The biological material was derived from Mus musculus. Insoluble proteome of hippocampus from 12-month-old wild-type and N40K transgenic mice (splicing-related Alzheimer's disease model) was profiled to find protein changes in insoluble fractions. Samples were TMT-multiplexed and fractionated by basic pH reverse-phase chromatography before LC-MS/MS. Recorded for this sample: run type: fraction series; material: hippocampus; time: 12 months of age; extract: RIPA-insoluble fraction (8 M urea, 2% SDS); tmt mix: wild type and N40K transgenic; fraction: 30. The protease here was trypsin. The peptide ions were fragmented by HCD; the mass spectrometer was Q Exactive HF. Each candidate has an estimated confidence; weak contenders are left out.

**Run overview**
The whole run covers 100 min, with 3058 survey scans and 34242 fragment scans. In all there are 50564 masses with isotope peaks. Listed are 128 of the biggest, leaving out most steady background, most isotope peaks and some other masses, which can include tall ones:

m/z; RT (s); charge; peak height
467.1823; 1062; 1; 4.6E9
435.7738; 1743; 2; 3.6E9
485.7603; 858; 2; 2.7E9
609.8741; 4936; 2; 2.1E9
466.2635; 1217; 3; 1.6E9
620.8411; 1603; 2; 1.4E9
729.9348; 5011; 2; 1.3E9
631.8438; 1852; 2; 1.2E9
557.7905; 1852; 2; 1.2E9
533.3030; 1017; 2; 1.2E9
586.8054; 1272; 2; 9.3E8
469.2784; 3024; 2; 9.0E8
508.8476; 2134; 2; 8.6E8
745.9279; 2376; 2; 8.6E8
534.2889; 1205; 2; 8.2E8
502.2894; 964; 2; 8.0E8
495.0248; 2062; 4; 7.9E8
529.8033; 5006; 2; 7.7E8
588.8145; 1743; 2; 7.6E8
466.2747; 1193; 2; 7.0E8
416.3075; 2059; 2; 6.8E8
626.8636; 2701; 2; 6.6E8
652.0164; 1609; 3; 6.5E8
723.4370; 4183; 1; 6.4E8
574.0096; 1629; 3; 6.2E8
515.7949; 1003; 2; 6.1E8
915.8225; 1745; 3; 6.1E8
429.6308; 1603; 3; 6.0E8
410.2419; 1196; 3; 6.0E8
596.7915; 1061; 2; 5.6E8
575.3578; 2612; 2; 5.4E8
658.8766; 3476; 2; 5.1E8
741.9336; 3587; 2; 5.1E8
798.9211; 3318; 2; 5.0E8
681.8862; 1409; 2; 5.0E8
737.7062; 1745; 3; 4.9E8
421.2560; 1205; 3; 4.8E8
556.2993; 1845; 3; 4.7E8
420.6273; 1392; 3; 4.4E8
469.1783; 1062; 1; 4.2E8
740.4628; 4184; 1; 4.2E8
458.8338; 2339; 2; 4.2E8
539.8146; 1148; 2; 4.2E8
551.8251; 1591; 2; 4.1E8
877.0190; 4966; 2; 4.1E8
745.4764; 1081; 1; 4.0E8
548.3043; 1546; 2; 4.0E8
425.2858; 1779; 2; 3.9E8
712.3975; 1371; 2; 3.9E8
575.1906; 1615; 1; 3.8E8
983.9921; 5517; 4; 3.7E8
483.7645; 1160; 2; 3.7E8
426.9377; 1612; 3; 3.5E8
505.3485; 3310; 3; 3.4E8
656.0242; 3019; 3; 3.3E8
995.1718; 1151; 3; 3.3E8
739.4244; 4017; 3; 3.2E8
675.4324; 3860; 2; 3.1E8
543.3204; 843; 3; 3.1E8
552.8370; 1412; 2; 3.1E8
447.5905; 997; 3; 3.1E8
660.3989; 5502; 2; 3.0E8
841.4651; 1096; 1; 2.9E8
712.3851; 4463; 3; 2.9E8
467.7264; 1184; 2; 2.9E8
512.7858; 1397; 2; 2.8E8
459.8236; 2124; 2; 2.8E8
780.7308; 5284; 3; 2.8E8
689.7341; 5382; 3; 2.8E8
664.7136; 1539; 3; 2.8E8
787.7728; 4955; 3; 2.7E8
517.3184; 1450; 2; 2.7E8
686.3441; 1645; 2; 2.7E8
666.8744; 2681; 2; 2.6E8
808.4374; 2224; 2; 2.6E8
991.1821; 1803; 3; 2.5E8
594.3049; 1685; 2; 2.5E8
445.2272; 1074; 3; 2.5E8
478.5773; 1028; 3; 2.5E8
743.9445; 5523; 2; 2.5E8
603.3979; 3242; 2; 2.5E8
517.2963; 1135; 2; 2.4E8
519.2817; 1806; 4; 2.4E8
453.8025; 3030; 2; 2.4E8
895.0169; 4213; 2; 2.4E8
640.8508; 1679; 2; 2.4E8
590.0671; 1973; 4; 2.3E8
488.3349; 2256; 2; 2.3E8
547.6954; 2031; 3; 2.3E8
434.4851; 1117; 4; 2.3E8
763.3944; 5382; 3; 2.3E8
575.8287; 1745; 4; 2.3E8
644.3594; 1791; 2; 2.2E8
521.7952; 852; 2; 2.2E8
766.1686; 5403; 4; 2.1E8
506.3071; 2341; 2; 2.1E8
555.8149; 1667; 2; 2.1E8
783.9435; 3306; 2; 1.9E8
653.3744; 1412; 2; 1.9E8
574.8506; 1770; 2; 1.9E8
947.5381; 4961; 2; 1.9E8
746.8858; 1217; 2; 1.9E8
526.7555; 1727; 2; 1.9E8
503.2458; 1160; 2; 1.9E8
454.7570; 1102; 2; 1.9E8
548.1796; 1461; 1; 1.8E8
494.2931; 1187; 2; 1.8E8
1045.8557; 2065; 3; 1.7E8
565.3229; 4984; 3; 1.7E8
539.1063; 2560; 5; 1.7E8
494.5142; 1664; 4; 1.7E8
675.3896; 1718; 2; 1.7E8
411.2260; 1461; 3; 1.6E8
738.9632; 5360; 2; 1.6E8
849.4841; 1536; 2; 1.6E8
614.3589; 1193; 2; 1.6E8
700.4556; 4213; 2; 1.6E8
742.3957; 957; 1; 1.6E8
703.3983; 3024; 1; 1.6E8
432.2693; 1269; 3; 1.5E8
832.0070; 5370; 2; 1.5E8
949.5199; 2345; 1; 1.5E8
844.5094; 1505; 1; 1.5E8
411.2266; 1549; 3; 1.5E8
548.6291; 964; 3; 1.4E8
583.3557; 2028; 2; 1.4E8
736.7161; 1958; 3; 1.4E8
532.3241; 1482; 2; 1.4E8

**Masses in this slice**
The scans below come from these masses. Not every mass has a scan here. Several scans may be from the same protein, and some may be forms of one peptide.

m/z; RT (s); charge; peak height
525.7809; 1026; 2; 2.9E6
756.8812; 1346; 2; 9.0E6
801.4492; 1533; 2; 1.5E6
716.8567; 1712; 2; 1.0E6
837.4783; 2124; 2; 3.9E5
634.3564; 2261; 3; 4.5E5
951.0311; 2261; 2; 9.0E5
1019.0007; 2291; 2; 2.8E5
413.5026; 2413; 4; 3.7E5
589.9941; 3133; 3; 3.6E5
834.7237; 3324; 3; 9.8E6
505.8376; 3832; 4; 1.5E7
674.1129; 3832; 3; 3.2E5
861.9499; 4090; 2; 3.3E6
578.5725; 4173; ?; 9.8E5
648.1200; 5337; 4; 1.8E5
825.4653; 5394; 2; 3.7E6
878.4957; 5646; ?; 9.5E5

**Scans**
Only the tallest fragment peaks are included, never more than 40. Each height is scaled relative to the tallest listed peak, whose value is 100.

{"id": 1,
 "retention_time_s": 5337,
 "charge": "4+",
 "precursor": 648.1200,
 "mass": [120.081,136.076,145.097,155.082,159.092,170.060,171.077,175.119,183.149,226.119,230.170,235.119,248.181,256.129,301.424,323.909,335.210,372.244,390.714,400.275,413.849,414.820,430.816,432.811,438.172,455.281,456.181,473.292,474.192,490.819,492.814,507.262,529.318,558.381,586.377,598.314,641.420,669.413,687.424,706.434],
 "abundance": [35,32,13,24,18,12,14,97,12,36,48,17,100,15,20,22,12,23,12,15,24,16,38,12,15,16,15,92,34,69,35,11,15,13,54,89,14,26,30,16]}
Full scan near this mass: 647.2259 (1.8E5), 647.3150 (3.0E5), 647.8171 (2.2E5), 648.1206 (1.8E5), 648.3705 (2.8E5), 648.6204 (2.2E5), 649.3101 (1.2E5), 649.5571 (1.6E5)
Annotated peaks: 175.119 (y1), 372.244 (b2), 473.292 (b3), 586.377 (b4), 687.424 (b5), 455.281 (b3-H2O), 669.413 (b5-H2O), 558.381 (a4), 226.119 (int. PGA), 120.081 (Imm-F), 159.092 (Imm-W), 230.170 (cleaved tag)
Best match: [TMT6plex]-AATITATSPGALWGLDRVTFRR
Assignment confidence: 60%
Close rivals: none found
From: cAMP-dependent protein kinase type II-beta regulatory subunit (Prkar2b, P31324), if the peptide is right

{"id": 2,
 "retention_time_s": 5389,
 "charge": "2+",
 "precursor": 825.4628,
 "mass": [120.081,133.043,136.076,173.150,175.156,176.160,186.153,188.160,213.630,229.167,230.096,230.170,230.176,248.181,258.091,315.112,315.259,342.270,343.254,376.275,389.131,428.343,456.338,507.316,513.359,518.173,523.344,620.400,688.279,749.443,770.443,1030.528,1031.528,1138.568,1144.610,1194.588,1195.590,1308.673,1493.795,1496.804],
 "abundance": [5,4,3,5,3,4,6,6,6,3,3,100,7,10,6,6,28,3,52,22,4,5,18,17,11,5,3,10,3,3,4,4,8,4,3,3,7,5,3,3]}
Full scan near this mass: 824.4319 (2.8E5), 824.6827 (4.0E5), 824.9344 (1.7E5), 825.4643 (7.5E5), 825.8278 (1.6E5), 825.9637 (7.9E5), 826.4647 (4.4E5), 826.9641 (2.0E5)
Annotated peaks: 376.275 (y1), 507.316 (y2), 620.400 (y3), 749.443 (y4), 1194.588 (y8), 343.254 (b1), 456.338 (b2), 513.359 (b3), 770.443 (b5), 1030.528 (b7), 315.259 (a1), 428.343 (a2), 230.096 (int. PC[Carbamidomethyl]-CO), 258.091 (int. PC[Carbamidomethyl]), 315.112 (int. GPC[Carbamidomethyl]), 389.131 (int. PC[Carbamidomethyl]M), 518.173 (int. PC[Carbamidomethyl]ME), 133.043 (Imm-C(cam)), 230.170 (cleaved tag)
Best match: [TMT6plex]-LLGPC[Carbamidomethyl]MEIMK[TMT6plex]
Assignment confidence: 99%
Close rivals: none found
From: cAMP-dependent protein kinase type II-beta regulatory subunit (Prkar2b, P31324)

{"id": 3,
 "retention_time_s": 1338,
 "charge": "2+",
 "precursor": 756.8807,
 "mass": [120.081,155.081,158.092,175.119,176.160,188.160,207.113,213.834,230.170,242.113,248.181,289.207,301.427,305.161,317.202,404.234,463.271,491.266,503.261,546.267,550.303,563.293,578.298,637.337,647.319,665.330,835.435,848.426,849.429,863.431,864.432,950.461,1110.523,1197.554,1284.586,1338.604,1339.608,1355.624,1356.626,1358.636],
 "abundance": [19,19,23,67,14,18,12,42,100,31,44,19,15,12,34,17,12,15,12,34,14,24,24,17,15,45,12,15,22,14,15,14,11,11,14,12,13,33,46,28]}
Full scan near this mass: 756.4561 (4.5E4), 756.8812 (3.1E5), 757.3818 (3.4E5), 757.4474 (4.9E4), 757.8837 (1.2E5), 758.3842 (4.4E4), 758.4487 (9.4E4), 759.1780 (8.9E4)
Annotated peaks: 175.119 (y1), 563.293 (y5), 848.426 (y8), 317.202 (b1), 404.234 (b2), 491.266 (b3), 578.298 (b4), 665.330 (b5), 863.431 (b7), 950.461 (b8), 158.092 (y1-NH3), 305.161 (y2-NH3), 546.267 (y5-NH3), 647.319 (b5-H2O), 289.207 (a1), 463.271 (a3), 550.303 (a4), 637.337 (a5), 835.435 (a7), 155.081 (int. PG), 242.113 (int. SPG), 120.081 (Imm-F), 230.170 (cleaved tag), 864.432 (b7 13C)
Best match: [TMT6plex]-SSSSSPTSPGSFR
Assignment confidence: 99%
Close rivals: none found
From: Serine/threonine-protein kinase DCLK2 (Dclk2, Q6PGN3)

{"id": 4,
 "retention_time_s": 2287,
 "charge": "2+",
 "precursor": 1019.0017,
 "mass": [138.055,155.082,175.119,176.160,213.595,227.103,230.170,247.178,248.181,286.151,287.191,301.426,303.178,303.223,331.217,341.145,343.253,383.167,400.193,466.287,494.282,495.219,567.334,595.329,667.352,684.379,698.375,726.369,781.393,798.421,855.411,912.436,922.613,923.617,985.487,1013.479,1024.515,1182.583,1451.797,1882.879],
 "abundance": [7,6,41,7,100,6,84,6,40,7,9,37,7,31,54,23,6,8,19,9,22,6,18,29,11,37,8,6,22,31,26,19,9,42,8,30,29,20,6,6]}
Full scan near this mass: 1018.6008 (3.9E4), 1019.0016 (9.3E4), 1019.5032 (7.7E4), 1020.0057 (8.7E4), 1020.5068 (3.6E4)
Annotated peaks: 175.119 (y1), 303.178 (y2), 684.379 (y6), 798.421 (y7), 1024.515 (y9), 1182.583 (y11), 331.217 (b1), 494.282 (b2), 595.329 (b3), 726.369 (b4), 855.411 (b5), 912.436 (b6), 1013.479 (b7), 286.151 (y2-NH3), 400.193 (y3-NH3), 667.352 (y6-NH3), 781.393 (y7-NH3), 303.223 (a1), 466.287 (a2), 567.334 (a3), 698.375 (a4), 985.487 (a7), 155.082 (int. PG), 227.103 (int. PE), 341.145 (int. PEN), 495.219 (int. PENPG), 230.170 (cleaved tag)
Best match: [TMT6plex]-TYTMEGTPENPGINQR
Assignment confidence: 99%
Close rivals: none found
From: Kinesin-like protein KIFC3 (Kifc3, O35231)

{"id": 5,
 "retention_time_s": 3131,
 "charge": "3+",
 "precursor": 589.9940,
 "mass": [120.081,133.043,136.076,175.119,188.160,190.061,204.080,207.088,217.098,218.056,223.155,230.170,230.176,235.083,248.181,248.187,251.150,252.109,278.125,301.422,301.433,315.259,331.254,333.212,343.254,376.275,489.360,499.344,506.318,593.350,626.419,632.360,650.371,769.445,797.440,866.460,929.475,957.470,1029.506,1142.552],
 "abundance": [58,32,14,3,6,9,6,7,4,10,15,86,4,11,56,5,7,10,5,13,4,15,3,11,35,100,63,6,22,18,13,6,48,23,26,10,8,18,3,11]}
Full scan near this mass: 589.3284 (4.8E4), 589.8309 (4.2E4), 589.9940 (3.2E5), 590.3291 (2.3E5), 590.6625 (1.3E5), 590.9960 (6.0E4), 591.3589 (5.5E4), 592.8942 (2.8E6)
Annotated peaks: 376.275 (y1), 489.360 (y2), 626.419 (y3), 343.254 (b1), 506.318 (b2), 593.350 (b3), 650.371 (b4), 797.440 (b5), 957.470 (b6), 1142.552 (b8), 632.360 (b4-H2O), 315.259 (a1), 769.445 (a5), 929.475 (a6), 223.155 (int. HI-CO), 251.150 (int. HI), 252.109 (int. NH), 120.081 (Imm-F), 133.043 (Imm-C(cam)), 136.076 (Imm-Y), 230.170 (cleaved tag)
Best match: [TMT6plex]-LYSGFC[Carbamidomethyl]ANHIK[TMT6plex]
Assignment confidence: 99%
Close rivals: none found
From: Rho guanine nucleotide exchange factor TIAM2 (Tiam2, Q6ZPF3)

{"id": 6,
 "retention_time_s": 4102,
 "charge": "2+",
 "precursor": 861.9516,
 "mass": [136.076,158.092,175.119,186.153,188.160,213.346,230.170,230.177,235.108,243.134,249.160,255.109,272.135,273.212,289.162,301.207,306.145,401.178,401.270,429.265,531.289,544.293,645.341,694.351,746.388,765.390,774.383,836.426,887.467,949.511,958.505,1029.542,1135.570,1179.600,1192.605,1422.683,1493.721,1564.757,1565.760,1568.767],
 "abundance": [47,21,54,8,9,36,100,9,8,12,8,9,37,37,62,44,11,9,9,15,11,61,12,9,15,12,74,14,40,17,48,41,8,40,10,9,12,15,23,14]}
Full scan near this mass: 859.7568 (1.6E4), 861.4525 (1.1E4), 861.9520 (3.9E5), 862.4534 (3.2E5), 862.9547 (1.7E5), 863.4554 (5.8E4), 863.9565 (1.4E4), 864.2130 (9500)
Annotated peaks: 175.119 (y1), 289.162 (y2), 531.289 (y4), 694.351 (y5), 765.390 (y6), 836.426 (y7), 949.511 (y8), 1179.600 (y10), 1422.683 (y12), 301.207 (b1), 429.265 (b2), 544.293 (b3), 645.341 (b4), 774.383 (b5), 887.467 (b6), 958.505 (b7), 1029.542 (b8), 1192.605 (b9), 158.092 (y1-NH3), 272.135 (y2-NH3), 401.178 (y3-NH3), 273.212 (a1), 401.270 (a2), 746.388 (a5), 235.108 (int. AY), 243.134 (int. EL), 306.145 (int. AAY), 136.076 (Imm-Y), 230.170 (cleaved tag)
Best match: [TMT6plex]-AQDTELAAYLENR
Assignment confidence: 99%
Close rivals: none found
From: Diacylglycerol kinase (Dgkz, A2AHJ7)

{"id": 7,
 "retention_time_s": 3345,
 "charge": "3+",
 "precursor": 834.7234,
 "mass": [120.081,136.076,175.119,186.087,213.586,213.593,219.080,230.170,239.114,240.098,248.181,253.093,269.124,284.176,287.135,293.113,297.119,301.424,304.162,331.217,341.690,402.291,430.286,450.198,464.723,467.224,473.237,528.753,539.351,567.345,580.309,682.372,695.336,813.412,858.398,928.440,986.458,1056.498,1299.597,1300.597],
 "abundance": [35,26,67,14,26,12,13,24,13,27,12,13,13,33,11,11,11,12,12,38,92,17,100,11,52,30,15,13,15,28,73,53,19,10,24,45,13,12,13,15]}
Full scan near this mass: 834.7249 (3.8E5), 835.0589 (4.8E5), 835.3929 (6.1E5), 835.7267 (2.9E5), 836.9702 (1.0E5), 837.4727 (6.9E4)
Annotated peaks: 175.119 (y1), 304.162 (y2), 467.224 (y3), 580.309 (y4), 695.336 (y5), 858.398 (y6), 986.458 (y7), 1299.597 (y10), 331.217 (b1), 430.286 (b2), 567.345 (b3), 284.176 (b3++), 682.372 (b4), 341.690 (b4++), 813.412 (b5), 928.440 (b6), 464.723 (b6++), 1056.498 (b7), 528.753 (b7++), 287.135 (y2-NH3), 450.198 (y3-NH3), 402.291 (a2), 539.351 (a3), 186.087 (int. GQ), 253.093 (int. HD), 293.113 (int. YE), 120.081 (Imm-F), 136.076 (Imm-Y), 230.170 (cleaved tag), 1300.597 (y10 13C)
Best match: [TMT6plex]-TVHDMDQFGQQQYDIYER
Assignment confidence: 99%
Close rivals: none found
From: Plakophilin-4 (Pkp4, Q68FH0)

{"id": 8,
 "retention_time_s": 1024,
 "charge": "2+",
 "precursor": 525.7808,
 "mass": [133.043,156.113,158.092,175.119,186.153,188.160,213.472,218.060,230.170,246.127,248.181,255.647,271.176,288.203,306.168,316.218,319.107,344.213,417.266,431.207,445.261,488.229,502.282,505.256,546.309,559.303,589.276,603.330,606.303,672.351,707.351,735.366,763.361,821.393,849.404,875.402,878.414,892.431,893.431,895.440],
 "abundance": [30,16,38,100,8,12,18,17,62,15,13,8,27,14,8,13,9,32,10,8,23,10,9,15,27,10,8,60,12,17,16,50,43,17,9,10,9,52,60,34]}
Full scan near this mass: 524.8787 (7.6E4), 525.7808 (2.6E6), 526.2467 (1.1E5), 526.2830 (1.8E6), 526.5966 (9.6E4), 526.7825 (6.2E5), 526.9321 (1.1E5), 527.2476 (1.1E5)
Annotated peaks: 175.119 (y1), 288.203 (y2), 505.256 (y4), 606.303 (y5), 707.351 (y6), 344.213 (b1), 445.261 (b2), 546.309 (b3), 603.330 (b4), 763.361 (b5), 158.092 (y1-NH3), 271.176 (y2-NH3), 431.207 (y3-NH3), 488.229 (y4-NH3), 589.276 (y5-NH3), 316.218 (a1), 417.266 (a2), 735.366 (a5), 218.060 (int. GC[Carbamidomethyl]), 319.107 (int. TGC[Carbamidomethyl]), 133.043 (Imm-C(cam)), 230.170 (cleaved tag)
Best match: [TMT6plex]-NTTGC[Carbamidomethyl]LR
Assignment confidence: 99%
Close rivals: none found
From: Plakophilin-4 (Pkp4, Q68FH0)

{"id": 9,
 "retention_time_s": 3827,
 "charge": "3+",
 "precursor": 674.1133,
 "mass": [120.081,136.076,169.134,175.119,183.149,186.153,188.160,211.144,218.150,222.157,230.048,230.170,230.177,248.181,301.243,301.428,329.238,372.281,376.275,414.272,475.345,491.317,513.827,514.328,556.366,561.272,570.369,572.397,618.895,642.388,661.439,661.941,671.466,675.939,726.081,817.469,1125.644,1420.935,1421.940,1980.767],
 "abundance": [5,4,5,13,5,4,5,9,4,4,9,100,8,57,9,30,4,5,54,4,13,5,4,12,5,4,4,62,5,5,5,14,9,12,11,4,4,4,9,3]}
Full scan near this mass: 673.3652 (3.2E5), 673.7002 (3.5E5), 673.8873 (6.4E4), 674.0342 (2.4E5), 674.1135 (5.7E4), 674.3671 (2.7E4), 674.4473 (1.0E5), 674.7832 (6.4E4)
Annotated peaks: 376.275 (y1), 475.345 (y2), 572.397 (y3), 671.466 (y4), 513.827 (b5++), 570.369 (b6++), 618.895 (b7++), 230.170 (cleaved tag)
Best match: [TMT6plex]-RK[TMT6plex]GPELPLVPVK[TMT6plex]
Assignment confidence: 99%
Close rivals: none found
From: U5 small nuclear ribonucleoprotein 40 kDa protein (Snrnp40, Q6PE01)

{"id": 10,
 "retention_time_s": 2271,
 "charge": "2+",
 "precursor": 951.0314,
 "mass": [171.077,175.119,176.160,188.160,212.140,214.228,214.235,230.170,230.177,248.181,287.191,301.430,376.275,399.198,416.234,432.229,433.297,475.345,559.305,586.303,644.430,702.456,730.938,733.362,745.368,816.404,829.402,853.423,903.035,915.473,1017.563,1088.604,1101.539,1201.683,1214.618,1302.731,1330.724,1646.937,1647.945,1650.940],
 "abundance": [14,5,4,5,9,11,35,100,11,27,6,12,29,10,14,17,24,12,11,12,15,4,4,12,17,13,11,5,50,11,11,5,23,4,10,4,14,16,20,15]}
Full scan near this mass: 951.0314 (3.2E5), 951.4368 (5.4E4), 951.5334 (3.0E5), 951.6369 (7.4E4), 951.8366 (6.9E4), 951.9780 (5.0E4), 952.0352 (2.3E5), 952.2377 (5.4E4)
Annotated peaks: 376.275 (y1), 433.297 (y2), 287.191 (b1), 559.305 (b4), 745.368 (b6), 816.404 (b7), 915.473 (b8), 1101.539 (b10), 1214.618 (b11), 230.170 (cleaved tag)
Best match: [TMT6plex]-GGSQGEAVGELPRGK[TMT6plex] selected as M+1
Assignment confidence: 90%
Close rivals: none found
From: 2',3'-cyclic-nucleotide 3'-phosphodiesterase (Cnp, P16330)

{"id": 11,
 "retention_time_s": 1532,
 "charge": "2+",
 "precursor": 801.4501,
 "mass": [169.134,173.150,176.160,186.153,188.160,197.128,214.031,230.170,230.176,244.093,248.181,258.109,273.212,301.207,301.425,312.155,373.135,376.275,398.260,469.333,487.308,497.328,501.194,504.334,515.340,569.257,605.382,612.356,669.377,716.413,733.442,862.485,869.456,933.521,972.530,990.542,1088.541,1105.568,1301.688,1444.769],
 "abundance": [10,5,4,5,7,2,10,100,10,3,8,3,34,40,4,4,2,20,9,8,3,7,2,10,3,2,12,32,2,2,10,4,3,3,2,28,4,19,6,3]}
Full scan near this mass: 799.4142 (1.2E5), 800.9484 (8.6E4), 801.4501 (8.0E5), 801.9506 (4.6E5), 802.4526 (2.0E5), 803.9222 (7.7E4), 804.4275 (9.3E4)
Annotated peaks: 376.275 (y1), 504.334 (y2), 605.382 (y3), 733.442 (y4), 862.485 (y5), 933.521 (y6), 990.542 (y7), 1105.568 (y8), 1301.688 (y10), 301.207 (b1), 398.260 (b2), 497.328 (b3), 612.356 (b4), 669.377 (b5), 869.456 (b7), 487.308 (y2-NH3), 716.413 (y4-NH3), 972.530 (y7-H2O), 1088.541 (y8-NH3), 273.212 (a1), 469.333 (a3), 169.134 (int. PV-CO), 197.128 (int. PV), 244.093 (int. N[Deamidated]GA), 258.109 (int. EQ), 312.155 (int. PVN[Deamidated]), 373.135 (int. N[Deamidated]GAE), 569.257 (int. PVN[Deamidated]GAE), 230.170 (cleaved tag)
Best match: [TMT6plex]-APVN[Deamidated]GAEQTQK[TMT6plex]
Assignment confidence: 99%
Close rivals: none found
From: Tight junction protein 1 (Tjp1, P39447)

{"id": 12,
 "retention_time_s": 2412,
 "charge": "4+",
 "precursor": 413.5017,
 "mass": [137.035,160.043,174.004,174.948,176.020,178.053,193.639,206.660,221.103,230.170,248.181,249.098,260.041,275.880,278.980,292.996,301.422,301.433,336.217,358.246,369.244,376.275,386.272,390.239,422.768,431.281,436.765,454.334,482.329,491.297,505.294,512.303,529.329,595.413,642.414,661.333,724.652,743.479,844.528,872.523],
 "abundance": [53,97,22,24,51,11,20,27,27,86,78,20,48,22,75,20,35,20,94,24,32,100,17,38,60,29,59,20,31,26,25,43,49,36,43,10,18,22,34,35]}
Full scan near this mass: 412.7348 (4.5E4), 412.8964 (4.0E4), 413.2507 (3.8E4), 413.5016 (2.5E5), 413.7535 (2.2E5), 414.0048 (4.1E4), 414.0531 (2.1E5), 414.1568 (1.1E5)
Annotated peaks: 376.275 (y1), 529.329 (y2), 642.414 (y3), 390.239 (y4++), 386.272 (b1), 193.639 (b1++), 743.479 (b4), 872.523 (b5), 436.765 (b5++), 505.294 (b6++), 512.303 (y2-NH3), 482.329 (b2-NH3), 595.413 (b3-NH3), 844.528 (a5), 230.170 (cleaved tag)
Best match: [TMT6plex]-RILMEHIH[Oxidation]K[TMT6plex]
Assignment confidence: 90%
Close rivals: none found
From: Large ribosomal subunit protein eL19 (Rpl19, P84099)

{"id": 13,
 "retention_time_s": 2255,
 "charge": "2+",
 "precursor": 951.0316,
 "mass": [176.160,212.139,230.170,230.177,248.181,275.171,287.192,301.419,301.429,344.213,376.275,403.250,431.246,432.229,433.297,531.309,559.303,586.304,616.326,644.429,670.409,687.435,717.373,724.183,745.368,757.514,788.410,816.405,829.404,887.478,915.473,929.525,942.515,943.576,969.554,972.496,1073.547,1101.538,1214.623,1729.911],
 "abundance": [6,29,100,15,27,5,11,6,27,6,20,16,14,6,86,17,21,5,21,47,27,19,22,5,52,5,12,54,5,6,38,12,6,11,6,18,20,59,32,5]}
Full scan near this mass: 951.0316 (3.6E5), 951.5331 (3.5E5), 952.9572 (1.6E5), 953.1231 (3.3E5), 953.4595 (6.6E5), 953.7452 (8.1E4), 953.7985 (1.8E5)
Annotated peaks: 376.275 (y1), 433.297 (y2), 287.192 (b1), 344.213 (b2), 431.246 (b3), 559.303 (b4), 616.326 (b5), 745.368 (b6), 816.405 (b7), 915.473 (b8), 972.496 (b9), 1101.538 (b10), 1214.623 (b11), 403.250 (a3), 531.309 (a4), 717.373 (a6), 788.410 (a7), 887.478 (a8), 1073.547 (a10), 230.170 (cleaved tag)
Best match: [TMT6plex]-GGSQGEAVGELPRGK[TMT6plex] selected as M+1
Assignment confidence: 90%
Close rivals: none found
From: 2',3'-cyclic-nucleotide 3'-phosphodiesterase (Cnp, P16330)

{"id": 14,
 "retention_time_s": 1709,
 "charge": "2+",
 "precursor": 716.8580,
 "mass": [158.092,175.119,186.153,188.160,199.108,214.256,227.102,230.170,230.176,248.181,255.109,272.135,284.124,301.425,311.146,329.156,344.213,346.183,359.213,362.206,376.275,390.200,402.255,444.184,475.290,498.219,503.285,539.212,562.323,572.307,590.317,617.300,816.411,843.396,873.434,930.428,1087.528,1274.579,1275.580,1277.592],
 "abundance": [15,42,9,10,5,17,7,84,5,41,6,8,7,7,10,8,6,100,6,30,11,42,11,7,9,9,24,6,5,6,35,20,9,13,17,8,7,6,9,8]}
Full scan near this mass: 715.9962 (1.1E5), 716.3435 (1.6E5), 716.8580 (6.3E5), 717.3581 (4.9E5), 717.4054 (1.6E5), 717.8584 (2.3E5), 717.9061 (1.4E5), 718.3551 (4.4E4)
Annotated peaks: 175.119 (y1), 346.183 (y3), 617.300 (y6), 843.396 (y8), 930.428 (y9), 390.200 (b1), 503.285 (b2), 590.317 (b3), 816.411 (b5), 873.434 (b6), 1087.528 (b8), 158.092 (y1-NH3), 272.135 (y2-NH3), 329.156 (y3-NH3), 444.184 (y4-NH3), 572.307 (b3-H2O), 362.206 (a1), 475.290 (a2), 562.323 (a3), 199.108 (int. PE-CO), 227.102 (int. PE), 284.124 (int. PEG), 498.219 (int. PEGVN[Deamidated]), 230.170 (cleaved tag)
Best match: [TMT6plex]-C[Carbamidomethyl]LSPEGVN[Deamidated]GNR
Assignment confidence: 99%
Close rivals: none found
From: Serine/threonine-protein kinase DCLK2 (Dclk2, Q6PGN3)

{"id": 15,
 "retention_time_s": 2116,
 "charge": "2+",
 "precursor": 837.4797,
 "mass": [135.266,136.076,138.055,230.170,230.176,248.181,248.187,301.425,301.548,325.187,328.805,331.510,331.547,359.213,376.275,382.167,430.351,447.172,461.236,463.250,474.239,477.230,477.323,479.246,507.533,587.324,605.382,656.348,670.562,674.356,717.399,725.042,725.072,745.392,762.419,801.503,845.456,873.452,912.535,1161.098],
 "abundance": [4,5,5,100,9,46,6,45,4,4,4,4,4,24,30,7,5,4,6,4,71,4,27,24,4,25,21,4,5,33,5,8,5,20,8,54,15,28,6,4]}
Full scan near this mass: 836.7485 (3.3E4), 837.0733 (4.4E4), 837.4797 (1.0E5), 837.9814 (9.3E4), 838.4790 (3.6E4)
Annotated peaks: 376.275 (y1), 477.323 (y2), 605.382 (y3), 801.503 (y5), 359.213 (b1), 474.239 (b2), 587.324 (b3), 674.356 (b4), 745.392 (b5), 873.452 (b6), 912.535 (y6-NH3), 656.348 (b4-H2O), 717.399 (a5), 845.456 (a6), 325.187 (int. QPV), 230.170 (cleaved tag)
Best match: [TMT6plex]-EDLSAQPVQTK[TMT6plex]
Assignment confidence: 99%
Close rivals: none found
From: Tight junction protein 1 (Tjp1, P39447)

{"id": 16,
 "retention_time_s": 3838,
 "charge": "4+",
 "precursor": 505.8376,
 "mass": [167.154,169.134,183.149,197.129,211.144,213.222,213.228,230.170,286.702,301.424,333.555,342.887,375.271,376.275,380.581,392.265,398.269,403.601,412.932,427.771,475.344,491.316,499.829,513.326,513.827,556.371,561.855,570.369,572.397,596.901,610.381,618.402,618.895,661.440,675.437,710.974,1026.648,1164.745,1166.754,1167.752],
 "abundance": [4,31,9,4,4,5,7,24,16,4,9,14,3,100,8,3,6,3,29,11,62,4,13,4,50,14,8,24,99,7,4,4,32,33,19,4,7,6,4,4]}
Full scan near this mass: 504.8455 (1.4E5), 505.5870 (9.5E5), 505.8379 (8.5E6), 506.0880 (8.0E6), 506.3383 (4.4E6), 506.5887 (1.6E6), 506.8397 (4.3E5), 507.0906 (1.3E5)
The same neutral mass as scan 9, in a different charge state and at about the same time. The peaks in common include scan 9's b5++, b6++, b7++, y1, y2 and y3.
Annotated peaks: 376.275 (y1), 475.344 (y2), 572.397 (y3), 286.702 (y3++), 1026.648 (b5), 513.827 (b5++), 342.887 (b5+++), 570.369 (b6++), 380.581 (b6+++), 618.895 (b7++), 412.932 (b7+++), 675.437 (b8++), 392.265 (b3-NH3++), 561.855 (b6-NH3++), 610.381 (b7-NH3++), 169.134 (int. VP-CO), 183.149 (int. LP-CO), 197.129 (int. VP), 211.144 (int. LP), 230.170 (cleaved tag)
Best match: [TMT6plex]-RK[TMT6plex]GPELPLVPVK[TMT6plex]
Assignment confidence: 99%
Close rivals: none found
From: U5 small nuclear ribonucleoprotein 40 kDa protein (Snrnp40, Q6PE01)

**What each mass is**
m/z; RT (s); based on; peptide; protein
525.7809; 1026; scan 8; [TMT6plex]-NTTGC[Carbamidomethyl]LR; Pkp4
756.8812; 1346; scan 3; [TMT6plex]-SSSSSPTSPGSFR; Dclk2
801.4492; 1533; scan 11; [TMT6plex]-APVN[Deamidated]GAEQTQK[TMT6plex]; Tjp1
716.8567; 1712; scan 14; [TMT6plex]-C[Carbamidomethyl]LSPEGVN[Deamidated]GNR; Dclk2
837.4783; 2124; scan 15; [TMT6plex]-EDLSAQPVQTK[TMT6plex]; Tjp1
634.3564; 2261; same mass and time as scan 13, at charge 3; [TMT6plex]-GGSQGEAVGELPRGK[TMT6plex] selected as M+1; Cnp
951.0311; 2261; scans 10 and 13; [TMT6plex]-GGSQGEAVGELPRGK[TMT6plex] selected as M+1; Cnp
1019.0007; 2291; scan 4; [TMT6plex]-TYTMEGTPENPGINQR; Kifc3
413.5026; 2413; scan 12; [TMT6plex]-RILMEHIH[Oxidation]K[TMT6plex]; Rpl19
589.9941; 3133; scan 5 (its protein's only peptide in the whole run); [TMT6plex]-LYSGFC[Carbamidomethyl]ANHIK[TMT6plex]; Tiam2 (rests on one peptide)
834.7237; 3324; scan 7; [TMT6plex]-TVHDMDQFGQQQYDIYER; Pkp4
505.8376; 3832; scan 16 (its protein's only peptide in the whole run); [TMT6plex]-RK[TMT6plex]GPELPLVPVK[TMT6plex]; Snrnp40 (rests on one peptide)
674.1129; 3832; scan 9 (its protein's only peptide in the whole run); [TMT6plex]-RK[TMT6plex]GPELPLVPVK[TMT6plex]; Snrnp40 (rests on one peptide)
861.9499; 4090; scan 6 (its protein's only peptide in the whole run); [TMT6plex]-AQDTELAAYLENR; Dgkz (rests on one peptide)
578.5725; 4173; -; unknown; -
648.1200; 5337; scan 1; [TMT6plex]-AATITATSPGALWGLDRVTFRR (uncertain); Prkar2b, if the peptide is right
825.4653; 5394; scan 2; [TMT6plex]-LLGPC[Carbamidomethyl]MEIMK[TMT6plex]; Prkar2b
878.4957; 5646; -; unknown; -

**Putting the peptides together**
- Scans 3 and 14: 2 peptides of Serine/threonine-protein kinase DCLK2 (Dclk2, Q6PGN3). These scans cover residues 336-348 and 372-382 of its 756 residues.
- Scans 7 and 8: 2 peptides of Plakophilin-4 (Pkp4, Q68FH0). These scans cover residues 356-373 and 691-697 of its 1190 residues.
- Scans 11 and 15: 2 peptides of Tight junction protein 1 (Tjp1, P39447). These scans cover residues 619-629 and 1505-1515 of its 1745 residues.